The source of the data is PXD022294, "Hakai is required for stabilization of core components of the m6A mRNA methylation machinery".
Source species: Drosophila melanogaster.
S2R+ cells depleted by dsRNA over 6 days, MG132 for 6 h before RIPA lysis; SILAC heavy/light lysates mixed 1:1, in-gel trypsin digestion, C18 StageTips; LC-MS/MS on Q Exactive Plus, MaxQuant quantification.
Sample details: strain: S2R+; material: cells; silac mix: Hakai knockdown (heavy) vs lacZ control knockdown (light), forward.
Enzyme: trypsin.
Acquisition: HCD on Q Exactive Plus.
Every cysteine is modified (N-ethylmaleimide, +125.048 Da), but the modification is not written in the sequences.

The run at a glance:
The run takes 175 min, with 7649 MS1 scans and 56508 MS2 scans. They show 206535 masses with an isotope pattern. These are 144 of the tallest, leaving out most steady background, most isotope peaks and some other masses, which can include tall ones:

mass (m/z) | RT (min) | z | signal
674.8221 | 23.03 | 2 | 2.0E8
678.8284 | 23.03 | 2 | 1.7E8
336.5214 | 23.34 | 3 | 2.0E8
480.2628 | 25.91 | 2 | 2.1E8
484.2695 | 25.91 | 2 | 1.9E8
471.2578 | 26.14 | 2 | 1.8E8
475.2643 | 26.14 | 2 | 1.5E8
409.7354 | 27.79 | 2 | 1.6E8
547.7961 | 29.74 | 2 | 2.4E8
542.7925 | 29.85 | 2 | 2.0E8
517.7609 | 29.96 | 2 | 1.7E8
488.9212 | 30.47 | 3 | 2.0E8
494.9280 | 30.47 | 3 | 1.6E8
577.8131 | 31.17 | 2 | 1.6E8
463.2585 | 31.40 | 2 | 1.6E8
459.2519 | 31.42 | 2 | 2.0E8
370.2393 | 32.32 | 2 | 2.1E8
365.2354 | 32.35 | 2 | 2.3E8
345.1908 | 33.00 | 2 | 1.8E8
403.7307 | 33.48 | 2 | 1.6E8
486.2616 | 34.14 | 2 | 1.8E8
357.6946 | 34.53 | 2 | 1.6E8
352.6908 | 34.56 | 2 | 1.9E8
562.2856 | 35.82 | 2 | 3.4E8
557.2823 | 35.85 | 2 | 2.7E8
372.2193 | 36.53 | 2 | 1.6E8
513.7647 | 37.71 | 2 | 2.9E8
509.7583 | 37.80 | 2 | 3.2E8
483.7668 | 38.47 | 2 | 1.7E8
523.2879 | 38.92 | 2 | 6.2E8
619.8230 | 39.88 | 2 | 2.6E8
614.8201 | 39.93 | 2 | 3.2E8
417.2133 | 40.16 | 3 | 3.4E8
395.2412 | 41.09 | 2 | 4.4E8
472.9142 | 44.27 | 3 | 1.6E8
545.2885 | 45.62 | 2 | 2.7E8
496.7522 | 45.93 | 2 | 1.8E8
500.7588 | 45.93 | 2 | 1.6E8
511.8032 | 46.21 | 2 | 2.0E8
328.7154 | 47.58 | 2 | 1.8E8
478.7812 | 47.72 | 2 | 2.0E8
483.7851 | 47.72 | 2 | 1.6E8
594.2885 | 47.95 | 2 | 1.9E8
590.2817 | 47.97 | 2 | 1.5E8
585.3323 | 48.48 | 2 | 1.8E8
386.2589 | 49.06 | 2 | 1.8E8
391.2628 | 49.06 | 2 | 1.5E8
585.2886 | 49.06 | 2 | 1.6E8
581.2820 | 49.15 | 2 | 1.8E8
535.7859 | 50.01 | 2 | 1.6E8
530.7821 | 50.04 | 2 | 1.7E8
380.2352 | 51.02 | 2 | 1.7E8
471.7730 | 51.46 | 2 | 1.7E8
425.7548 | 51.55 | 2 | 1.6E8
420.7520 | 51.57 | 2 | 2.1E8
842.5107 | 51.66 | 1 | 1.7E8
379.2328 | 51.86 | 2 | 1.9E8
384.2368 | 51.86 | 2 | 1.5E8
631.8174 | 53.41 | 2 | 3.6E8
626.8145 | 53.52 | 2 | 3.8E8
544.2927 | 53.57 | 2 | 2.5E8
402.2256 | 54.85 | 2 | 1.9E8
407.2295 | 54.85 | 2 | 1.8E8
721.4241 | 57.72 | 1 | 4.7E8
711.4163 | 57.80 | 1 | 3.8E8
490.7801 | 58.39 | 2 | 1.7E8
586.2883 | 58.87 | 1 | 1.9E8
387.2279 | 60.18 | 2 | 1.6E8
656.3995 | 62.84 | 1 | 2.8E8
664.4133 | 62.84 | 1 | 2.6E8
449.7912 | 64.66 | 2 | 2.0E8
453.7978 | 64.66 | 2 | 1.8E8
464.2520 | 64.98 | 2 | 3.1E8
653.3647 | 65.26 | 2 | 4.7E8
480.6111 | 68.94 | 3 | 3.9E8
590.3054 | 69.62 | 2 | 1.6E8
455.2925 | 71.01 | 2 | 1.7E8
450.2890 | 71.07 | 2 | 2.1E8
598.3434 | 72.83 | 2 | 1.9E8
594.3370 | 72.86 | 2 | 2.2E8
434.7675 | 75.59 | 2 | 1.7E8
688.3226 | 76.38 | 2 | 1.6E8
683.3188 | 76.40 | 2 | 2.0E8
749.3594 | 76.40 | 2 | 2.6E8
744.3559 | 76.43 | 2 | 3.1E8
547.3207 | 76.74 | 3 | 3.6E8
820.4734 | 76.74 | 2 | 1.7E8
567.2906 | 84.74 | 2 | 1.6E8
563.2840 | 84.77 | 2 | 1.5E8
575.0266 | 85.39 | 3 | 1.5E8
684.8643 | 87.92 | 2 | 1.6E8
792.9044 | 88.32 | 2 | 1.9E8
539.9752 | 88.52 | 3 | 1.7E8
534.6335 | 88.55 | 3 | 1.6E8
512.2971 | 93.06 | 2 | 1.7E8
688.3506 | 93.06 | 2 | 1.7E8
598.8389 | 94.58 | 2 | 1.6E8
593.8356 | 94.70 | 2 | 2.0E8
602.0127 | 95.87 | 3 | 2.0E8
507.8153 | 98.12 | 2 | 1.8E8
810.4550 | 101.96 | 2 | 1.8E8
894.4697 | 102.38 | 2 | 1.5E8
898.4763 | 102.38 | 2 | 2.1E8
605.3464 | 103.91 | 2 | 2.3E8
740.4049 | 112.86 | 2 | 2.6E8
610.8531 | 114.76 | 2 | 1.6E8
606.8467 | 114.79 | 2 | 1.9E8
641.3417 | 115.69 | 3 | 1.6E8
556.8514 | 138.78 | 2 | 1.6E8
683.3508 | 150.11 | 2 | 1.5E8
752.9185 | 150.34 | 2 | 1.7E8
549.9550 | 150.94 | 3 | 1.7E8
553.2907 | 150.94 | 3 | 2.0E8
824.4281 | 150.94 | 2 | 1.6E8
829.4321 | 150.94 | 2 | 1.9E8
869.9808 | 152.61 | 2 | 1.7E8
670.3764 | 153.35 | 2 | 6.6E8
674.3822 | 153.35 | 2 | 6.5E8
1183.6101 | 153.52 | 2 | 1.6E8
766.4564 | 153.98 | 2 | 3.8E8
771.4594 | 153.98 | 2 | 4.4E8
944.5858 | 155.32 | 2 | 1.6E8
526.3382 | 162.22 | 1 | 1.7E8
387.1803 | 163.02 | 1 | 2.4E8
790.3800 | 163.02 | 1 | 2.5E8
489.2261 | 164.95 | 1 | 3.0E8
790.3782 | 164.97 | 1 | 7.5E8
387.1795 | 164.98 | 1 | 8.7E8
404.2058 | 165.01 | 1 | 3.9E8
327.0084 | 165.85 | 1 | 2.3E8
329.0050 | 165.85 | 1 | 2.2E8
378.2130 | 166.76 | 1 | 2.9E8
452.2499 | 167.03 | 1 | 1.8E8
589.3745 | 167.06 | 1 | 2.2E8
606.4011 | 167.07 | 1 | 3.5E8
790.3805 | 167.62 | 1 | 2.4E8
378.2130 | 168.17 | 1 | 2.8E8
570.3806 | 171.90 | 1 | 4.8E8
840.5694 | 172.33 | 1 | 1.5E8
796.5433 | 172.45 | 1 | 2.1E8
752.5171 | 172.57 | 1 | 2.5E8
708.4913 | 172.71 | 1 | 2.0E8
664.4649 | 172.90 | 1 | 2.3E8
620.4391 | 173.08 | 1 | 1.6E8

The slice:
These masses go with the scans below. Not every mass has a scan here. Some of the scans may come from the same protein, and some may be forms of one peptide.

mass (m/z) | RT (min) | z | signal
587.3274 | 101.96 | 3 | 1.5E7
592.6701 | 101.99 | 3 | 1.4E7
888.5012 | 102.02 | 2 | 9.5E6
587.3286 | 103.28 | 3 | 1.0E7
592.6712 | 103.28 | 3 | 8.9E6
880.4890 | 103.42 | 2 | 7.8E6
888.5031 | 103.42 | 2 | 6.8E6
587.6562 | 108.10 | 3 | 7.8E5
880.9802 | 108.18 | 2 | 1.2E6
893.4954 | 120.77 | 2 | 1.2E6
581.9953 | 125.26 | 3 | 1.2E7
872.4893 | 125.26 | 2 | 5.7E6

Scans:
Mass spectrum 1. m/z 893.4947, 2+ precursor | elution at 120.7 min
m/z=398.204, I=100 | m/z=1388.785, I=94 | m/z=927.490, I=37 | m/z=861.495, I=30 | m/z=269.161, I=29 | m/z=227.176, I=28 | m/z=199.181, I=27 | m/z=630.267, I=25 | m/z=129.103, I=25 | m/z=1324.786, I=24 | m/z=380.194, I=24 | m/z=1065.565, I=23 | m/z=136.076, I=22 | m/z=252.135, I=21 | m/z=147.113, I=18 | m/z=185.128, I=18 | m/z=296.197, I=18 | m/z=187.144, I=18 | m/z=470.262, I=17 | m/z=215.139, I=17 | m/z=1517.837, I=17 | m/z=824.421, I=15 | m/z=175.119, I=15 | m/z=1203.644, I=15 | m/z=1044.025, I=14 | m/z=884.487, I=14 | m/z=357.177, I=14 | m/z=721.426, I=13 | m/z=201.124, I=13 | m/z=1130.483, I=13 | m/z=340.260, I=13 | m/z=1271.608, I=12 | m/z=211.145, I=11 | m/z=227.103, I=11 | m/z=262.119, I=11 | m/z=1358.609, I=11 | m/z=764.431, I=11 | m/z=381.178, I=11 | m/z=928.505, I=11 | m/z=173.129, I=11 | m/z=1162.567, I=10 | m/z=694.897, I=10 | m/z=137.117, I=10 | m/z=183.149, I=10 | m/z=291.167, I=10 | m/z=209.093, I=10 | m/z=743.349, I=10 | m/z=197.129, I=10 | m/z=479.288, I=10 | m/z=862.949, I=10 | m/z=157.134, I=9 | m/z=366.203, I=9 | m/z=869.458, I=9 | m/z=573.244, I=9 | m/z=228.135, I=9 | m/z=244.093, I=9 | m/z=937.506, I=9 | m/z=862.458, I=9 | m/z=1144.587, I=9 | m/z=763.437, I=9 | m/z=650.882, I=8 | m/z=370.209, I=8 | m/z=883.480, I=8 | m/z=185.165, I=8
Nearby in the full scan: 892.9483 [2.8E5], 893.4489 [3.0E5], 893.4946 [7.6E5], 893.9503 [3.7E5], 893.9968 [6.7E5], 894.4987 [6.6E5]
Identified fragments: 147.113 is y1 +K, 291.167 is y3 +GS, 824.421 is y8, 937.506 is y9 +I, 1065.565 is y10 +Q, 1388.785 is y13 +PLI, 694.897 is y13^2+, 1517.837 is y14 +E, 269.161 is b2 +[Delta:H(2)C(2)]-NK, 398.204 is b3 +E, 721.426 is b6 +PLI, 129.103 is y1-18, 1324.786 is y13-64, 252.135 is b2-17, 380.194 is b3-18, 381.178 is b3-17, 370.209 is a3, 861.495 is parent-64^2+, 884.487 is parent-18^2+
Best hit: [Delta:H(2)C(2)]-NKEPLIQIAM[Oxidation]TTLGSK - 40%

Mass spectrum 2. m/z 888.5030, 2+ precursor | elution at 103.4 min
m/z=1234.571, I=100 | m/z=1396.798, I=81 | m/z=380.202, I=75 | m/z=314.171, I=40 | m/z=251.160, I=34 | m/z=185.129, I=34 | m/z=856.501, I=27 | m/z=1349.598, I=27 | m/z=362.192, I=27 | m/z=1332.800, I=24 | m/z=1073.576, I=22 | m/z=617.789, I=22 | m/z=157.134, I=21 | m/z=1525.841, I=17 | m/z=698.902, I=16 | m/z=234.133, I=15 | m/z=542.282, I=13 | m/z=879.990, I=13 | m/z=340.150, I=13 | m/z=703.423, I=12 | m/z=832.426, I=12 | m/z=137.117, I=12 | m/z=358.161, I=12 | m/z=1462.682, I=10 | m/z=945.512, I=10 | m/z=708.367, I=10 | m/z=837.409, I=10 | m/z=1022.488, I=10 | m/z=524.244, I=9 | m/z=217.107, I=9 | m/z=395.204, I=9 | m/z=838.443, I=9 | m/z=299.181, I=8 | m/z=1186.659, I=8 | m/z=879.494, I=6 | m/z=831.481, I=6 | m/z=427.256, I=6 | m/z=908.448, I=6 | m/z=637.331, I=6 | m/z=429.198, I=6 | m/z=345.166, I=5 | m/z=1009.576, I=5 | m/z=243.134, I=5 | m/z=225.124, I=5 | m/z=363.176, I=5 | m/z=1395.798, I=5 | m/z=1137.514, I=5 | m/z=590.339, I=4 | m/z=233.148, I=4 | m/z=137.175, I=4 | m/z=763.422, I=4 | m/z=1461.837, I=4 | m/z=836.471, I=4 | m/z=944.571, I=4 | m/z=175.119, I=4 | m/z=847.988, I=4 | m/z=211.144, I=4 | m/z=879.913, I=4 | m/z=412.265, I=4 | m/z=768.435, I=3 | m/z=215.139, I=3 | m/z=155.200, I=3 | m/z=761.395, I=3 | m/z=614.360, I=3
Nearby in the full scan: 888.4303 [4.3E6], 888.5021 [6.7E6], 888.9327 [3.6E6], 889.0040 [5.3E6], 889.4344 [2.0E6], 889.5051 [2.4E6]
Identified fragments: 299.181 is y3 +GSK[Label:13C(6)15N(2)], 412.265 is y4 +L, 614.360 is y6 +TT, 761.395 is y7 +M[Oxidation], 832.426 is y8 +A, 945.512 is y9 +I, 1073.576 is y10 +Q, 1186.659 is y11 +I, 1396.798 is y13 +PL, 698.902 is y13^2+, 1525.841 is y14 +E, 763.422 is y14^2+, 251.160 is b2 +NK[Label:13C(6)15N(2)], 380.202 is b3 +E, 590.339 is b5 +PL, 703.423 is b6 +I, 831.481 is b7 +Q, 944.571 is b8 +I, 137.117 is y1-18, 768.435 is y8-64, 1009.576 is y10-64, 1332.800 is y13-64, 1461.837 is y14-64, 233.148 is b2-18, 234.133 is b2-17, 362.192 is b3-18, 363.176 is b3-17, 856.501 is parent-64^2+, 879.494 is parent-18^2+, 879.990 is parent-17^2+, 157.134 is int IA-28, 185.129 is int IA, 211.144 is int PL, 215.139 is int TL
Best hit: NK[Label:13C(6)15N(2)]EPLIQIAM[Oxidation]TTLGSK[Label:13C(6)15N(2)] - 99%

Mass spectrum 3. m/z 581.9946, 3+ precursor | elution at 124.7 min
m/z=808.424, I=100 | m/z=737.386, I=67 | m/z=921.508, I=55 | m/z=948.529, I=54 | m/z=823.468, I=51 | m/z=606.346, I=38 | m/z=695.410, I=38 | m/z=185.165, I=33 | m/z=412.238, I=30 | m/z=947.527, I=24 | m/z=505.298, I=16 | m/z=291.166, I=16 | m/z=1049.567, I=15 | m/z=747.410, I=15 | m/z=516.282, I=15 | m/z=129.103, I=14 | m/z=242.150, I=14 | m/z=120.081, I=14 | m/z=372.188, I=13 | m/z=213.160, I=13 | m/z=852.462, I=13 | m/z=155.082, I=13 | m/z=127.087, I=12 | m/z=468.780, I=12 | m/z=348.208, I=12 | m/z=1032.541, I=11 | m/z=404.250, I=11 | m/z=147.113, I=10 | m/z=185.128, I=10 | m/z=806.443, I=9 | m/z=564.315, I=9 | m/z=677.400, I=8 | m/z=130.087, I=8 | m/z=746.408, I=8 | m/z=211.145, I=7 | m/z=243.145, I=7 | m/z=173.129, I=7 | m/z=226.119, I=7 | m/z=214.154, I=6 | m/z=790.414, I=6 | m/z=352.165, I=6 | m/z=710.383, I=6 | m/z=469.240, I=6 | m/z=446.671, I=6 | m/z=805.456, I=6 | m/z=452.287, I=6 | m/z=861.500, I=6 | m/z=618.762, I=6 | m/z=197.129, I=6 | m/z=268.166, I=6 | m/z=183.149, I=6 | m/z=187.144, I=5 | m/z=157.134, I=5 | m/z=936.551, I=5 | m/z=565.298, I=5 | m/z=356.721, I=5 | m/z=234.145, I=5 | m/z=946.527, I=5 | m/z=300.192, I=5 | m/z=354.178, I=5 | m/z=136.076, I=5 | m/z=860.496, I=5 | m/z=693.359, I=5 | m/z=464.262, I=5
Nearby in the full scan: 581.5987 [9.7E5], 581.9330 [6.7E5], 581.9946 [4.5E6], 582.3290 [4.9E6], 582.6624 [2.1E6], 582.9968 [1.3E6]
Identified fragments: 147.113 is y1 +K, 234.145 is y2 +S, 291.166 is y3 +G, 404.250 is y4 +L, 505.298 is y5 +T, 606.346 is y6 +T, 737.386 is y7 +M, 808.424 is y8 +A, 921.508 is y9 +I, 1049.567 is y10 +Q, 243.145 is b2 +NK, 372.188 is b3 +E, 469.240 is b4 +P, 695.410 is b6 +LI, 348.208 is b6^2+, 823.468 is b7 +Q, 412.238 is b7^2+, 936.551 is b8 +I, 468.780 is b8^2+, 129.103 is y1-18, 130.087 is y1-17, 790.414 is y8-18, 1032.541 is y10-17, 516.282 is y10-18^2+, 226.119 is b2-17, 354.178 is b3-18, 564.315 is b5-18, 565.298 is b5-17, 677.400 is b6-18, 805.456 is b7-18, 806.443 is b7-17, 747.410 is b14-17^2+, 157.134 is int IA-28, 183.149 is int PL-28, 185.128 is int IA, 211.145 is int PL, 214.154 is int IQ-28, 242.150 is int IQ, 452.287 is int PLIQ
Best hit: NKEPLIQIAMTTLGSK - 99%

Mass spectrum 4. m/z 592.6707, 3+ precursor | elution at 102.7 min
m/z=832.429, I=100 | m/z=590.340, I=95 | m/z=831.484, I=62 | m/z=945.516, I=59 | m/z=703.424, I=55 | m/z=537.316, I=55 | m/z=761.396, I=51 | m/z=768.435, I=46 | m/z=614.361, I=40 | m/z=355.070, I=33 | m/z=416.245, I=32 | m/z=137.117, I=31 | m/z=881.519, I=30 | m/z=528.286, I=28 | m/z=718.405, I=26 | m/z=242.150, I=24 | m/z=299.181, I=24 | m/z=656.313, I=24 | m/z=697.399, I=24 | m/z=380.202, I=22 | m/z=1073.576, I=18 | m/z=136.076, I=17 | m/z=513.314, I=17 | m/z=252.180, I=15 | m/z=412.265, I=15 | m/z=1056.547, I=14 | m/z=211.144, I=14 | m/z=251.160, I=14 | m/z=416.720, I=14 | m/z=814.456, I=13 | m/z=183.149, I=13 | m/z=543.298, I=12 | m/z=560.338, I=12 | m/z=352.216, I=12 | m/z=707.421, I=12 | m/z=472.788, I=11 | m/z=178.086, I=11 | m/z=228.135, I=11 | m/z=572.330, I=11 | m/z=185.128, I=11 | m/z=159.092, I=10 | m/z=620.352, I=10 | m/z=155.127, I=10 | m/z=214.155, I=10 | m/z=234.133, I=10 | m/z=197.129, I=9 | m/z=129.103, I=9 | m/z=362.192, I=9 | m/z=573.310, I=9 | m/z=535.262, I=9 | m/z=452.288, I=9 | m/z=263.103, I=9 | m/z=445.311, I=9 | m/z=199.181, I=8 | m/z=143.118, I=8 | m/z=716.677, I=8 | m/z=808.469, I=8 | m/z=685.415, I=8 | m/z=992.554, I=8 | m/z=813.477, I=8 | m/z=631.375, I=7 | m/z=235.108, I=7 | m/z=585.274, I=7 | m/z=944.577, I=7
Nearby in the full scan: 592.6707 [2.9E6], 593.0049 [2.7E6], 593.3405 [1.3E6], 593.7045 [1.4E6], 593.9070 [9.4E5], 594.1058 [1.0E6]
The same neutral mass as scan 2, at another charge. Shared peaks include scan 2's b7, y3, y4, y6, y7, y8, y9 and y10.
Identified fragments: 155.127 is y1 +K[Label:13C(6)15N(2)], 299.181 is y3 +GS, 412.265 is y4 +L, 513.314 is y5 +T, 614.361 is y6 +T, 761.396 is y7 +M[Oxidation], 832.429 is y8 +A, 416.720 is y8^2+, 945.516 is y9 +I, 1073.576 is y10 +Q, 251.160 is b2 +NK[Label:13C(6)15N(2)], 380.202 is b3 +E, 590.340 is b5 +PL, 703.424 is b6 +I, 352.216 is b6^2+, 831.484 is b7 +Q, 416.245 is b7^2+, 472.788 is b8^2+ +I, 137.117 is y1-18, 697.399 is y7-64, 768.435 is y8-64, 881.519 is y9-64, 1056.547 is y10-17, 528.286 is y10-18^2+, 234.133 is b2-17, 362.192 is b3-18, 572.330 is b5-18, 573.310 is b5-17, 685.415 is b6-18, 813.477 is b7-18, 814.456 is b7-17, 183.149 is int PL-28, 185.128 is int IA, 211.144 is int PL, 214.155 is int IQ-28, 242.150 is int IQ, 452.288 is int PLIQ
Best hit: NK[Label:13C(6)15N(2)]EPLIQIAM[Oxidation]TTLGSK[Label:13C(6)15N(2)] - 99%

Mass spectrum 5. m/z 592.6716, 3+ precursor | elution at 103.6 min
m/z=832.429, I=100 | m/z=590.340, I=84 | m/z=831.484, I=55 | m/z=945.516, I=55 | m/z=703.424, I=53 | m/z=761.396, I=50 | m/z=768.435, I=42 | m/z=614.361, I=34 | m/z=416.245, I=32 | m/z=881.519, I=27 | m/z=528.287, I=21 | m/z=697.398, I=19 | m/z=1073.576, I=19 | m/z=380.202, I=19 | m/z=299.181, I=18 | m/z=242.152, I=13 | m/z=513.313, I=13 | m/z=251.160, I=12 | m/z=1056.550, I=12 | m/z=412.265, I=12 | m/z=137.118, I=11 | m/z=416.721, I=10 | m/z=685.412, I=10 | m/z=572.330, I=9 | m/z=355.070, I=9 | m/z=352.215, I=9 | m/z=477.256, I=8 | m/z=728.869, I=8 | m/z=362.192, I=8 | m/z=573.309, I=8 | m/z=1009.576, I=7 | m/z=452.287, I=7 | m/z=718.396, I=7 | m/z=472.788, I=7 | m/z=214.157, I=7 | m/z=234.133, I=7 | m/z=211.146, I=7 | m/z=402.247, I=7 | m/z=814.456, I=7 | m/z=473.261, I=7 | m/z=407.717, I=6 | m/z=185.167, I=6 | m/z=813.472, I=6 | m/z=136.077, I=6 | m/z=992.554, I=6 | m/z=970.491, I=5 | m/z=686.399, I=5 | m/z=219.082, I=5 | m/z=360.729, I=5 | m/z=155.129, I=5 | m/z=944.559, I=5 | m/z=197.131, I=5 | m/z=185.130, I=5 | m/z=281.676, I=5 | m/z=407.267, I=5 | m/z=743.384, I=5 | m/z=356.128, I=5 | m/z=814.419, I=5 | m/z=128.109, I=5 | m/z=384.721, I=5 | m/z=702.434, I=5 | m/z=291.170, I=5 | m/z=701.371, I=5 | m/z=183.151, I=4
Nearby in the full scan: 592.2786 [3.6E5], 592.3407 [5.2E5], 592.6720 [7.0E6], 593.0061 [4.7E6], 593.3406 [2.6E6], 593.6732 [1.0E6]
The same neutral mass as scan 2, at another charge and at about the same time. Recurring here: that scan's b8, y3, y4, y6, y7, y8, y9 and y10.
Identified fragments: 155.129 is y1 +K[Label:13C(6)15N(2)], 299.181 is y3 +GS, 412.265 is y4 +L, 513.313 is y5 +T, 614.361 is y6 +T, 761.396 is y7 +M[Oxidation], 832.429 is y8 +A, 416.721 is y8^2+, 945.516 is y9 +I, 473.261 is y9^2+, 1073.576 is y10 +Q, 251.160 is b2 +NK[Label:13C(6)15N(2)], 380.202 is b3 +E, 477.256 is b4 +P, 590.340 is b5 +L, 703.424 is b6 +I, 352.215 is b6^2+, 831.484 is b7 +Q, 416.245 is b7^2+, 944.559 is b8 +I, 472.788 is b8^2+, 137.118 is y1-18, 697.398 is y7-64, 743.384 is y7-18, 768.435 is y8-64, 814.419 is y8-18, 384.721 is y8-64^2+, 407.717 is y8-18^2+, 881.519 is y9-64, 1009.576 is y10-64, 1056.550 is y10-17, 528.287 is y10-18^2+, 234.133 is b2-17, 362.192 is b3-18, 572.330 is b5-18, 573.309 is b5-17, 685.412 is b6-18, 686.399 is b6-17, 813.472 is b7-18, 814.456 is b7-17, 183.151 is int PL-28, 185.130 is int IA, 211.146 is int PL, 214.157 is int IQ-28, 219.082 is int AM[Oxidation], 242.152 is int IQ, 452.287 is int PLIQ
Best hit: NK[Label:13C(6)15N(2)]EPLIQIAM[Oxidation]TTLGSK[Label:13C(6)15N(2)] - 99%

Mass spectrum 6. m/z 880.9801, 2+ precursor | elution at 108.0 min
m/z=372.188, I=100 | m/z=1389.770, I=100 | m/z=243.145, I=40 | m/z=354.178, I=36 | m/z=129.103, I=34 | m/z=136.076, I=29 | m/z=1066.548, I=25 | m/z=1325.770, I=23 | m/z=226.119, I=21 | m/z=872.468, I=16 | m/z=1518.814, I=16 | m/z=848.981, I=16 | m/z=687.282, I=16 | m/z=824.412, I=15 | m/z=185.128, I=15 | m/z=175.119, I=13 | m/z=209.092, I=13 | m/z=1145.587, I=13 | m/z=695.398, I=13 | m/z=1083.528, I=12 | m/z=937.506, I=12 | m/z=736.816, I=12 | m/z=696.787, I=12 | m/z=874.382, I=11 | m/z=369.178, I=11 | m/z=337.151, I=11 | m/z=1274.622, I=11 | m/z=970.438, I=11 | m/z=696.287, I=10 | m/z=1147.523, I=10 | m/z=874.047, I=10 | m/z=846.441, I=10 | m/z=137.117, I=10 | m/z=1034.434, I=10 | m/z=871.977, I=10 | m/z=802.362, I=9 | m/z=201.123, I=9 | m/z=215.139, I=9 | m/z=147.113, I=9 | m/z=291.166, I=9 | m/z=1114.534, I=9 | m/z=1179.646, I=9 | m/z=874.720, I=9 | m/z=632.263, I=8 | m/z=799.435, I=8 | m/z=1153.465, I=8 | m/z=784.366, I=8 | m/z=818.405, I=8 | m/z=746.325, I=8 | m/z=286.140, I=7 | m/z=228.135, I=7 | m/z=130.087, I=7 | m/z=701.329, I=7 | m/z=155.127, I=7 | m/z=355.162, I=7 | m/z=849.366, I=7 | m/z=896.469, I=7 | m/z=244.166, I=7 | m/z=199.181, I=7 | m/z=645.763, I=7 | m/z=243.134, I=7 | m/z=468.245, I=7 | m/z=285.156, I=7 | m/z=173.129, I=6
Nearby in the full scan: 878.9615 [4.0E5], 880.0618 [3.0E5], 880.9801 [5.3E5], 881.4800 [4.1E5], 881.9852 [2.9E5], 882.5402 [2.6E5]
Compared with scan 3, this peptide measures about 16.98 Da heavier. The peaks in common include scan 3's b2, b3, y1 and y3. Moved by the same mass: scan 3's y10 to 1066.548.
Identified fragments: 147.113 is y1 +K, 291.166 is y3 +GS, 824.412 is y8, 937.506 is y9 +I, 1066.548 is y10 +Q[Deamidated], 1389.770 is y13 +PLI, 1518.814 is y14 +E, 243.145 is b2 +NK, 372.188 is b3 +E, 129.103 is y1-18, 130.087 is y1-17, 1325.770 is y13-64, 226.119 is b2-17, 354.178 is b3-18, 355.162 is b3-17, 848.981 is parent-64^2+, 871.977 is parent-18^2+, 872.468 is parent-17^2+, 185.128 is int IA, 215.139 is int TL, 243.134 is int IQ[Deamidated]
Best hit: NKEPLIQ[Deamidated]IAM[Oxidation]TTLGSK - 99%

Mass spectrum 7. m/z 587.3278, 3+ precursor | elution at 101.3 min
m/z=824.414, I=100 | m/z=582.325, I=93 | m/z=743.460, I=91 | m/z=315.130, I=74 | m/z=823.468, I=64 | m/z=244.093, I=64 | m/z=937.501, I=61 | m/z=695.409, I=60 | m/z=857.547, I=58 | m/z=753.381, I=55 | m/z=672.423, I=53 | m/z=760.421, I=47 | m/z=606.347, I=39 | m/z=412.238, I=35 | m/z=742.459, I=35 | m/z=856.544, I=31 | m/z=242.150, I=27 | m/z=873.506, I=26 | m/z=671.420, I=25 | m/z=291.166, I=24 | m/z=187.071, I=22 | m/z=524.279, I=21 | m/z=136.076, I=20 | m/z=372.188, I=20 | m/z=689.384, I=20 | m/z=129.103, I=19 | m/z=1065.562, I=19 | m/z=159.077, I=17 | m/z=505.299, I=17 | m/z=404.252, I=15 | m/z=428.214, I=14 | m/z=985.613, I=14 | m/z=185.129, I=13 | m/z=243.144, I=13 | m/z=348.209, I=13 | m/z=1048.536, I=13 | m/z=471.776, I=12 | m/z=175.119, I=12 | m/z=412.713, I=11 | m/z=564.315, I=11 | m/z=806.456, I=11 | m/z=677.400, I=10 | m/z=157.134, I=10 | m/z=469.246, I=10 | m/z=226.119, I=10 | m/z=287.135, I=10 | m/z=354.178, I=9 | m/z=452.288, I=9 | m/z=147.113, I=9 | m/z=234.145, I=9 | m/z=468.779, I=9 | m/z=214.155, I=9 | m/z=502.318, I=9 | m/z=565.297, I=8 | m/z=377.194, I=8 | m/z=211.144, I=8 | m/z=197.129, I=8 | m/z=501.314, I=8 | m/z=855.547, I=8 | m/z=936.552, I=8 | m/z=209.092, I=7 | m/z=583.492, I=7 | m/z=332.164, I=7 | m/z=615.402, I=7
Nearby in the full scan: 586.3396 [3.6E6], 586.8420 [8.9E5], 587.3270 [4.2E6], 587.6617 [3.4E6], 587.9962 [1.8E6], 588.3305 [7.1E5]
Relative to scan 6, this peptide measures about 0.98 Da lighter. Recurring here: that scan's b2, b3, y1, y3, y8 and y9. Shifted by that mass: that scan's y10 to 1065.562.
Identified fragments: 147.113 is y1 +K, 234.145 is y2 +S, 291.166 is y3 +G, 404.252 is y4 +L, 505.299 is y5 +T, 606.347 is y6 +T, 753.381 is y7 +M[Oxidation], 377.194 is y7^2+, 824.414 is y8 +A, 412.713 is y8^2+, 937.501 is y9 +I, 1065.562 is y10 +Q, 243.144 is b2 +NK, 372.188 is b3 +E, 469.246 is b4 +P, 582.325 is b5 +L, 695.409 is b6 +I, 348.209 is b6^2+, 823.468 is b7 +Q, 412.238 is b7^2+, 936.552 is b8 +I, 468.779 is b8^2+, 129.103 is y1-18, 689.384 is y7-64, 760.421 is y8-64, 873.506 is y9-64, 1048.536 is y10-17, 524.279 is y10-18^2+, 226.119 is b2-17, 354.178 is b3-18, 564.315 is b5-18, 565.297 is b5-17, 677.400 is b6-18, 157.134 is int IA-28, 185.129 is int IA, 211.144 is int PL, 214.155 is int IQ-28, 242.150 is int IQ, 332.164 is int IAM[Oxidation], 452.288 is int PLIQ
Best hit: NKEPLIQIAM[Oxidation]TTLGSK - 99%

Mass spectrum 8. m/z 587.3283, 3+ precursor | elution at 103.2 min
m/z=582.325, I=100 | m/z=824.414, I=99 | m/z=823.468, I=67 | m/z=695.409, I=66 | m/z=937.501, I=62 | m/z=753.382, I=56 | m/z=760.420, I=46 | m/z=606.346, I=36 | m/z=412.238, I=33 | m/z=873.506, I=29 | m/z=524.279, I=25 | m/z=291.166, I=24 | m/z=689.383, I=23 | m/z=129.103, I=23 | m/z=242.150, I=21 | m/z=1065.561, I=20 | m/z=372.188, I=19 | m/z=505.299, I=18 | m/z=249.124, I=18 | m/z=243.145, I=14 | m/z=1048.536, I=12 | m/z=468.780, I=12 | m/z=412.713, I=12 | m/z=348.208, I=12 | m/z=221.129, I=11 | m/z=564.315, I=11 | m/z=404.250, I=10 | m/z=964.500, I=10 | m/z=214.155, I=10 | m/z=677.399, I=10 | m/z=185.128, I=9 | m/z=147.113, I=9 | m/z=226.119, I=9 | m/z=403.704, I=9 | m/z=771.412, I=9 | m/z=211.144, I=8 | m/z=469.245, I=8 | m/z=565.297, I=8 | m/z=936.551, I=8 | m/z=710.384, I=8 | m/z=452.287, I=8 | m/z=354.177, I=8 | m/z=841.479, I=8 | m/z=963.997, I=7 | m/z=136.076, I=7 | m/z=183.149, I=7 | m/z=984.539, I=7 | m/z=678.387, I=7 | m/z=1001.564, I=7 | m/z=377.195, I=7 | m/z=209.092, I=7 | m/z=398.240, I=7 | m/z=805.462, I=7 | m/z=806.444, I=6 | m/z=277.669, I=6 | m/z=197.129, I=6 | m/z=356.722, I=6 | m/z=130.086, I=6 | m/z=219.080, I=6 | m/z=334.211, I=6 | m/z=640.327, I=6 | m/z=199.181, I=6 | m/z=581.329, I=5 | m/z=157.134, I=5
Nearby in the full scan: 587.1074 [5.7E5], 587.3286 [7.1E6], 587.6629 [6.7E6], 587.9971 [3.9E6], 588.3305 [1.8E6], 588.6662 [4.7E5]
Same precursor as scan 7, but 2 min later. Shared peaks include scan 7's y5, y6, y7, y7^2+, y8, y8^2+, y9 and y10.
Identified fragments: 147.113 is y1 +K, 291.166 is y3 +GS, 404.250 is y4 +L, 505.299 is y5 +T, 606.346 is y6 +T, 753.382 is y7 +M[Oxidation], 377.195 is y7^2+, 824.414 is y8 +A, 412.713 is y8^2+, 937.501 is y9 +I, 1065.561 is y10 +Q, 243.145 is b2 +NK, 372.188 is b3 +E, 469.245 is b4 +P, 582.325 is b5 +L, 695.409 is b6 +I, 348.208 is b6^2+, 823.468 is b7 +Q, 412.238 is b7^2+, 936.551 is b8 +I, 468.780 is b8^2+, 129.103 is y1-18, 130.086 is y1-17, 689.383 is y7-64, 760.420 is y8-64, 403.704 is y8-18^2+, 873.506 is y9-64, 1001.564 is y10-64, 1048.536 is y10-17, 524.279 is y10-18^2+, 226.119 is b2-17, 354.177 is b3-18, 564.315 is b5-18, 565.297 is b5-17, 677.399 is b6-18, 678.387 is b6-17, 805.462 is b7-18, 806.444 is b7-17, 157.134 is int IA-28, 183.149 is int PL-28, 185.128 is int IA, 211.144 is int PL, 214.155 is int IQ-28, 219.080 is int AM[Oxidation], 242.150 is int IQ, 452.287 is int PLIQ
Best hit: NKEPLIQIAM[Oxidation]TTLGSK - 99%

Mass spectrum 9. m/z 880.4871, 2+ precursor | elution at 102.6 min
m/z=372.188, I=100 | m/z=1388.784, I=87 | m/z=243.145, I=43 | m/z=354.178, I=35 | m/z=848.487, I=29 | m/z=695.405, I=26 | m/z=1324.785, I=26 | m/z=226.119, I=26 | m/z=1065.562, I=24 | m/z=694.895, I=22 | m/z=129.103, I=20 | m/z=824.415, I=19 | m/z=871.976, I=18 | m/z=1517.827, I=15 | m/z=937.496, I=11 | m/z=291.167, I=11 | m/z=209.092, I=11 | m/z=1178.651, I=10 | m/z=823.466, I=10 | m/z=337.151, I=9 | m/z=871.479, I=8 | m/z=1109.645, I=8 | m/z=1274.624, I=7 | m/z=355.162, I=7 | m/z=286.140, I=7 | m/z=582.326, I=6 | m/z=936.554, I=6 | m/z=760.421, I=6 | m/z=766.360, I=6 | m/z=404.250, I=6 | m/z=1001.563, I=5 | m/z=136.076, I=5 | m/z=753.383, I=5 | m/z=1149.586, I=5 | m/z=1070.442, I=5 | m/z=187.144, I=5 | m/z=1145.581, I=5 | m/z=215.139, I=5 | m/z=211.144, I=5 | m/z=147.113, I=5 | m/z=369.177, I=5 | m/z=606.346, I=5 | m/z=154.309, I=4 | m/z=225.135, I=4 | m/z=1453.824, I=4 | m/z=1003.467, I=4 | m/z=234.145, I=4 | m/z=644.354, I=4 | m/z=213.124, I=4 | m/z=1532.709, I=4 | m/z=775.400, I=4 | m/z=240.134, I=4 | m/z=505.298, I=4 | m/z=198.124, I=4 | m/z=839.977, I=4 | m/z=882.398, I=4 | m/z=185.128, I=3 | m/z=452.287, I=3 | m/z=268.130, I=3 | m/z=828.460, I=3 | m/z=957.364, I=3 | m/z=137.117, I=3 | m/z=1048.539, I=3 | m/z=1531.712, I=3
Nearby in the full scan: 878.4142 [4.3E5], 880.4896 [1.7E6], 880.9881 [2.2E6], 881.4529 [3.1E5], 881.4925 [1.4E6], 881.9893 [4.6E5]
The same neutral mass as scan 7, in a different charge state. The peaks in common include that scan's y3, y4, y5, y6, y7, y8, y9 and y10.
Identified fragments: 147.113 is y1 +K, 234.145 is y2 +S, 291.167 is y3 +G, 404.250 is y4 +L, 505.298 is y5 +T, 606.346 is y6 +T, 753.383 is y7 +M[Oxidation], 824.415 is y8 +A, 937.496 is y9 +I, 1065.562 is y10 +Q, 1178.651 is y11 +I, 1388.784 is y13 +PL, 694.895 is y13^2+, 1517.827 is y14 +E, 243.145 is b2 +NK, 372.188 is b3 +E, 582.326 is b5 +PL, 695.405 is b6 +I, 823.466 is b7 +Q, 936.554 is b8 +I, 129.103 is y1-18, 760.421 is y8-64, 1001.563 is y10-64, 1048.539 is y10-17, 1324.785 is y13-64, 1453.824 is y14-64, 225.135 is b2-18, 226.119 is b2-17, 354.178 is b3-18, 355.162 is b3-17, 848.487 is parent-64^2+, 871.479 is parent-18^2+, 871.976 is parent-17^2+, 185.128 is int IA, 187.144 is int TL-28, 211.144 is int PL, 215.139 is int TL, 452.287 is int PLIQ
Best hit: NKEPLIQIAM[Oxidation]TTLGSK - 99%

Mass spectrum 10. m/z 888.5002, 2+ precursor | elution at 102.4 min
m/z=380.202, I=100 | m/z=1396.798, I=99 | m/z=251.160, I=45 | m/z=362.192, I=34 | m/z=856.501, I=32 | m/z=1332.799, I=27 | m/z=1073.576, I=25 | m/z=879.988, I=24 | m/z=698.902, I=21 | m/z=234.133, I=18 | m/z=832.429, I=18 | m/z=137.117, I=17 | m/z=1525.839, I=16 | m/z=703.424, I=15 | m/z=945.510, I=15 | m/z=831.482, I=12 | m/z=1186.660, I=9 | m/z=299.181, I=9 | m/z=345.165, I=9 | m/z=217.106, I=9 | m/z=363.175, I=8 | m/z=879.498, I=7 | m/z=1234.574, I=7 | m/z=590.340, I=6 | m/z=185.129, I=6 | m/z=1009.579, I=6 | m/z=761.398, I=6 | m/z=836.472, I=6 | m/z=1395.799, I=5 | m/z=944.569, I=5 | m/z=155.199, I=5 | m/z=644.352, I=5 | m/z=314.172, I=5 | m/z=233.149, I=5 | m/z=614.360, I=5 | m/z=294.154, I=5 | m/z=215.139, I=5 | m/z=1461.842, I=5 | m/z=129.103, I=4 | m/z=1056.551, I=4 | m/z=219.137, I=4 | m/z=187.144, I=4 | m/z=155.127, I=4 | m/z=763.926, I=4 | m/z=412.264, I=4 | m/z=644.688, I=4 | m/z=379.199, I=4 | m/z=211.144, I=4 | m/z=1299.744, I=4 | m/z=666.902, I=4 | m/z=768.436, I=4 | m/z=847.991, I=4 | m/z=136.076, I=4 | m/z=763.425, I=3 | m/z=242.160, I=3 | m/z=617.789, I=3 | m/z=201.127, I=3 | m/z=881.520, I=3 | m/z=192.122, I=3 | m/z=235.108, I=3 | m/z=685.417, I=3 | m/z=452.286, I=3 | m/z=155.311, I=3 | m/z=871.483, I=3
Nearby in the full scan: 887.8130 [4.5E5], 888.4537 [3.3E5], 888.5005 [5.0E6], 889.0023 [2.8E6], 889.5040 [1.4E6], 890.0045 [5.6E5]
The same neutral mass as scan 4, at another charge and at about the same time. Shared peaks include that scan's y1, y3, y4, y6, y7, y8, y9 and y10.
Identified fragments: 155.127 is y1 +K[Label:13C(6)15N(2)], 242.160 is y2 +S, 299.181 is y3 +G, 412.264 is y4 +L, 614.360 is y6 +TT, 761.398 is y7 +M[Oxidation], 832.429 is y8 +A, 945.510 is y9 +I, 1073.576 is y10 +Q, 1186.660 is y11 +I, 1299.744 is y12 +L, 1396.798 is y13 +P, 698.902 is y13^2+, 1525.839 is y14 +E, 763.425 is y14^2+, 251.160 is b2 +NK[Label:13C(6)15N(2)], 380.202 is b3 +E, 590.340 is b5 +PL, 703.424 is b6 +I, 831.482 is b7 +Q, 944.569 is b8 +I, 137.117 is y1-18, 768.436 is y8-64, 881.520 is y9-64, 1009.579 is y10-64, 1056.551 is y10-17, 1332.799 is y13-64, 666.902 is y13-64^2+, 1461.842 is y14-64, 233.149 is b2-18, 234.133 is b2-17, 362.192 is b3-18, 363.175 is b3-17, 685.417 is b6-18, 856.501 is parent-64^2+, 879.498 is parent-18^2+, 879.988 is parent-17^2+, 185.129 is int IA, 187.144 is int TL-28, 211.144 is int PL, 215.139 is int TL, 452.286 is int PLIQ, 763.926 is y14^2+ isotope
Best hit: NK[Label:13C(6)15N(2)]EPLIQIAM[Oxidation]TTLGSK[Label:13C(6)15N(2)] - 99%

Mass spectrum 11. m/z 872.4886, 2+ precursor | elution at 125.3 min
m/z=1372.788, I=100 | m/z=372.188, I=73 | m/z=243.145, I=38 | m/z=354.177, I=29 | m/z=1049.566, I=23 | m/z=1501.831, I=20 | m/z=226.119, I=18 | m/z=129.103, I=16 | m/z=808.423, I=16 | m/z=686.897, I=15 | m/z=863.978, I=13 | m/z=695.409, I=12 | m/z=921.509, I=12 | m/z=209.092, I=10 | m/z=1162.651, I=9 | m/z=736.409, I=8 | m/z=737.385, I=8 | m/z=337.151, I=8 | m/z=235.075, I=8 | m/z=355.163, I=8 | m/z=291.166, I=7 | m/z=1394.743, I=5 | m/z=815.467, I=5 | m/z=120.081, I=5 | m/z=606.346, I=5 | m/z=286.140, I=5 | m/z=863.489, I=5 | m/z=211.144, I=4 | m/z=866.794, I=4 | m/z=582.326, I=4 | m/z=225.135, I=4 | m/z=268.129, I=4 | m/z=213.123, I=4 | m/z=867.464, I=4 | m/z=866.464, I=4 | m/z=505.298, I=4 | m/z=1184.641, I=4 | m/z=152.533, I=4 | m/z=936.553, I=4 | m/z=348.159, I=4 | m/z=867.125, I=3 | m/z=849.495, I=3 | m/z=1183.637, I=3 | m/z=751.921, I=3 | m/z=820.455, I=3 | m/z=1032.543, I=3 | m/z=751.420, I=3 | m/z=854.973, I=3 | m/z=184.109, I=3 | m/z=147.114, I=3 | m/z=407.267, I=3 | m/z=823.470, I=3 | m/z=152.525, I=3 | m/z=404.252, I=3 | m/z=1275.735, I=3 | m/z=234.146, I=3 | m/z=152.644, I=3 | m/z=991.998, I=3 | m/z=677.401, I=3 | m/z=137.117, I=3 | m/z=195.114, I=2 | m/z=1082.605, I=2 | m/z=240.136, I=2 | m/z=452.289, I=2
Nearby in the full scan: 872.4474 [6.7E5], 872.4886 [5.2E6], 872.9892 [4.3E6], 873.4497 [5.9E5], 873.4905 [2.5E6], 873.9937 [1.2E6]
The same neutral mass as scan 3, in a different charge state. The peaks in common include that scan's y3, y4, y5, y6, y7, y8, y9 and y10.
Identified fragments: 147.114 is y1 +K, 234.146 is y2 +S, 291.166 is y3 +G, 404.252 is y4 +L, 505.298 is y5 +T, 606.346 is y6 +T, 737.385 is y7 +M, 808.423 is y8 +A, 921.509 is y9 +I, 1049.566 is y10 +Q, 1162.651 is y11 +I, 1275.735 is y12 +L, 1372.788 is y13 +P, 686.897 is y13^2+, 1501.831 is y14 +E, 751.420 is y14^2+, 815.467 is y15^2+ +K, 243.145 is b2 +NK, 372.188 is b3 +E, 582.326 is b5 +PL, 695.409 is b6 +I, 823.470 is b7 +Q, 936.553 is b8 +I, 129.103 is y1-18, 1032.543 is y10-17, 225.135 is b2-18, 226.119 is b2-17, 354.177 is b3-18, 355.163 is b3-17, 677.401 is b6-18, 863.489 is parent-18^2+, 863.978 is parent-17^2+, 211.144 is int PL, 452.289 is int PLIQ, 751.921 is y14^2+ isotope
Best hit: NKEPLIQIAMTTLGSK - 99%

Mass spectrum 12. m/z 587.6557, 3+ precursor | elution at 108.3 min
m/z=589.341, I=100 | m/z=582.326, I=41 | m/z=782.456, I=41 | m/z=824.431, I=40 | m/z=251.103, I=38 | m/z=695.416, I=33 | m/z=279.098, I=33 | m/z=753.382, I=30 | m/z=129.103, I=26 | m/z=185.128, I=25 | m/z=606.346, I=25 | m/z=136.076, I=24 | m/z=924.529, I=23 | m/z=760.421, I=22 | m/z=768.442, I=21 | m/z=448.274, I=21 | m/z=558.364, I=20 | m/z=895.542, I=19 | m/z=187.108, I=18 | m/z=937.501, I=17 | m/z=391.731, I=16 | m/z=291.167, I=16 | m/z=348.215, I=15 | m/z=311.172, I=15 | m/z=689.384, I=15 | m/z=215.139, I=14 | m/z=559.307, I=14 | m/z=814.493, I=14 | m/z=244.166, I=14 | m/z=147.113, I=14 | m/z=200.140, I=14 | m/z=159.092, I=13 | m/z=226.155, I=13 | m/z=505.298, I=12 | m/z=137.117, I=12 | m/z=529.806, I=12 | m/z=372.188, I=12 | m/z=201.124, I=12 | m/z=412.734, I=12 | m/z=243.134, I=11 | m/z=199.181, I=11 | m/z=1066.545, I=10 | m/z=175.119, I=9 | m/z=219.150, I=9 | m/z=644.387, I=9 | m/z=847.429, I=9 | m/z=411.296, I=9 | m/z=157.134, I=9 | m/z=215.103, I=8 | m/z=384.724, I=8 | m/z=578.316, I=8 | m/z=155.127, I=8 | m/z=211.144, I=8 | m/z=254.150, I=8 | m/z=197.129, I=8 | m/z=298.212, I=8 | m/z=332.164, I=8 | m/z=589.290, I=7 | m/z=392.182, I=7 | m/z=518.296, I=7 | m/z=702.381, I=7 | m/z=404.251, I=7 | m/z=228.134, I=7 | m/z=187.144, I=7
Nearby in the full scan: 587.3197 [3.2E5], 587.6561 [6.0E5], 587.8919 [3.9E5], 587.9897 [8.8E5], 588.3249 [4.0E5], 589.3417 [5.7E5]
Same neutral mass as scan 6, at another charge and at about the same time. The peaks in common include scan 6's b3, y1, y3, y9 and y10.
Identified fragments: 147.113 is y1 +K, 291.167 is y3 +GS, 404.251 is y4 +L, 505.298 is y5 +T, 606.346 is y6 +T, 753.382 is y7 +M[Oxidation], 937.501 is y9 +IA, 1066.545 is y10 +Q[Deamidated], 372.188 is b3 +NKE, 582.326 is b5 +PL, 695.416 is b6 +I, 412.734 is b7^2+ +Q[Deamidated], 129.103 is y1-18, 689.384 is y7-64, 760.421 is y8-64, 332.164 is int IAM[Oxidation]
Best hit: NKEPLIQ[Deamidated]IAM[Oxidation]TTLGSK - 99%

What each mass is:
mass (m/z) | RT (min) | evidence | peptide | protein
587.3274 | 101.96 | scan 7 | NKEPLIQIAM[Oxidation]TTLGSK | CCT5
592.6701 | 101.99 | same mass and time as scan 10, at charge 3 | NK[Label:13C(6)15N(2)]EPLIQIAM[Oxidation]TTLGSK[Label:13C(6)15N(2)] | CCT5
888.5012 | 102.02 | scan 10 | NK[Label:13C(6)15N(2)]EPLIQIAM[Oxidation]TTLGSK[Label:13C(6)15N(2)] | CCT5
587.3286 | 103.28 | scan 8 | NKEPLIQIAM[Oxidation]TTLGSK | CCT5
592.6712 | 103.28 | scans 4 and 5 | NK[Label:13C(6)15N(2)]EPLIQIAM[Oxidation]TTLGSK[Label:13C(6)15N(2)] | CCT5
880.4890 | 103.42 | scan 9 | NKEPLIQIAM[Oxidation]TTLGSK | CCT5
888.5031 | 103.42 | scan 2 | NK[Label:13C(6)15N(2)]EPLIQIAM[Oxidation]TTLGSK[Label:13C(6)15N(2)] | CCT5
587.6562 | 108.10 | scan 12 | NKEPLIQ[Deamidated]IAM[Oxidation]TTLGSK | CCT5
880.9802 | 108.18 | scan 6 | NKEPLIQ[Deamidated]IAM[Oxidation]TTLGSK | CCT5
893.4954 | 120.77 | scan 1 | [Delta:H(2)C(2)]-NKEPLIQIAM[Oxidation]TTLGSK (only a guess) | CCT5, if the peptide is right
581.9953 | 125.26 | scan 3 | NKEPLIQIAMTTLGSK | CCT5
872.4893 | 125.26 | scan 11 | NKEPLIQIAMTTLGSK | CCT5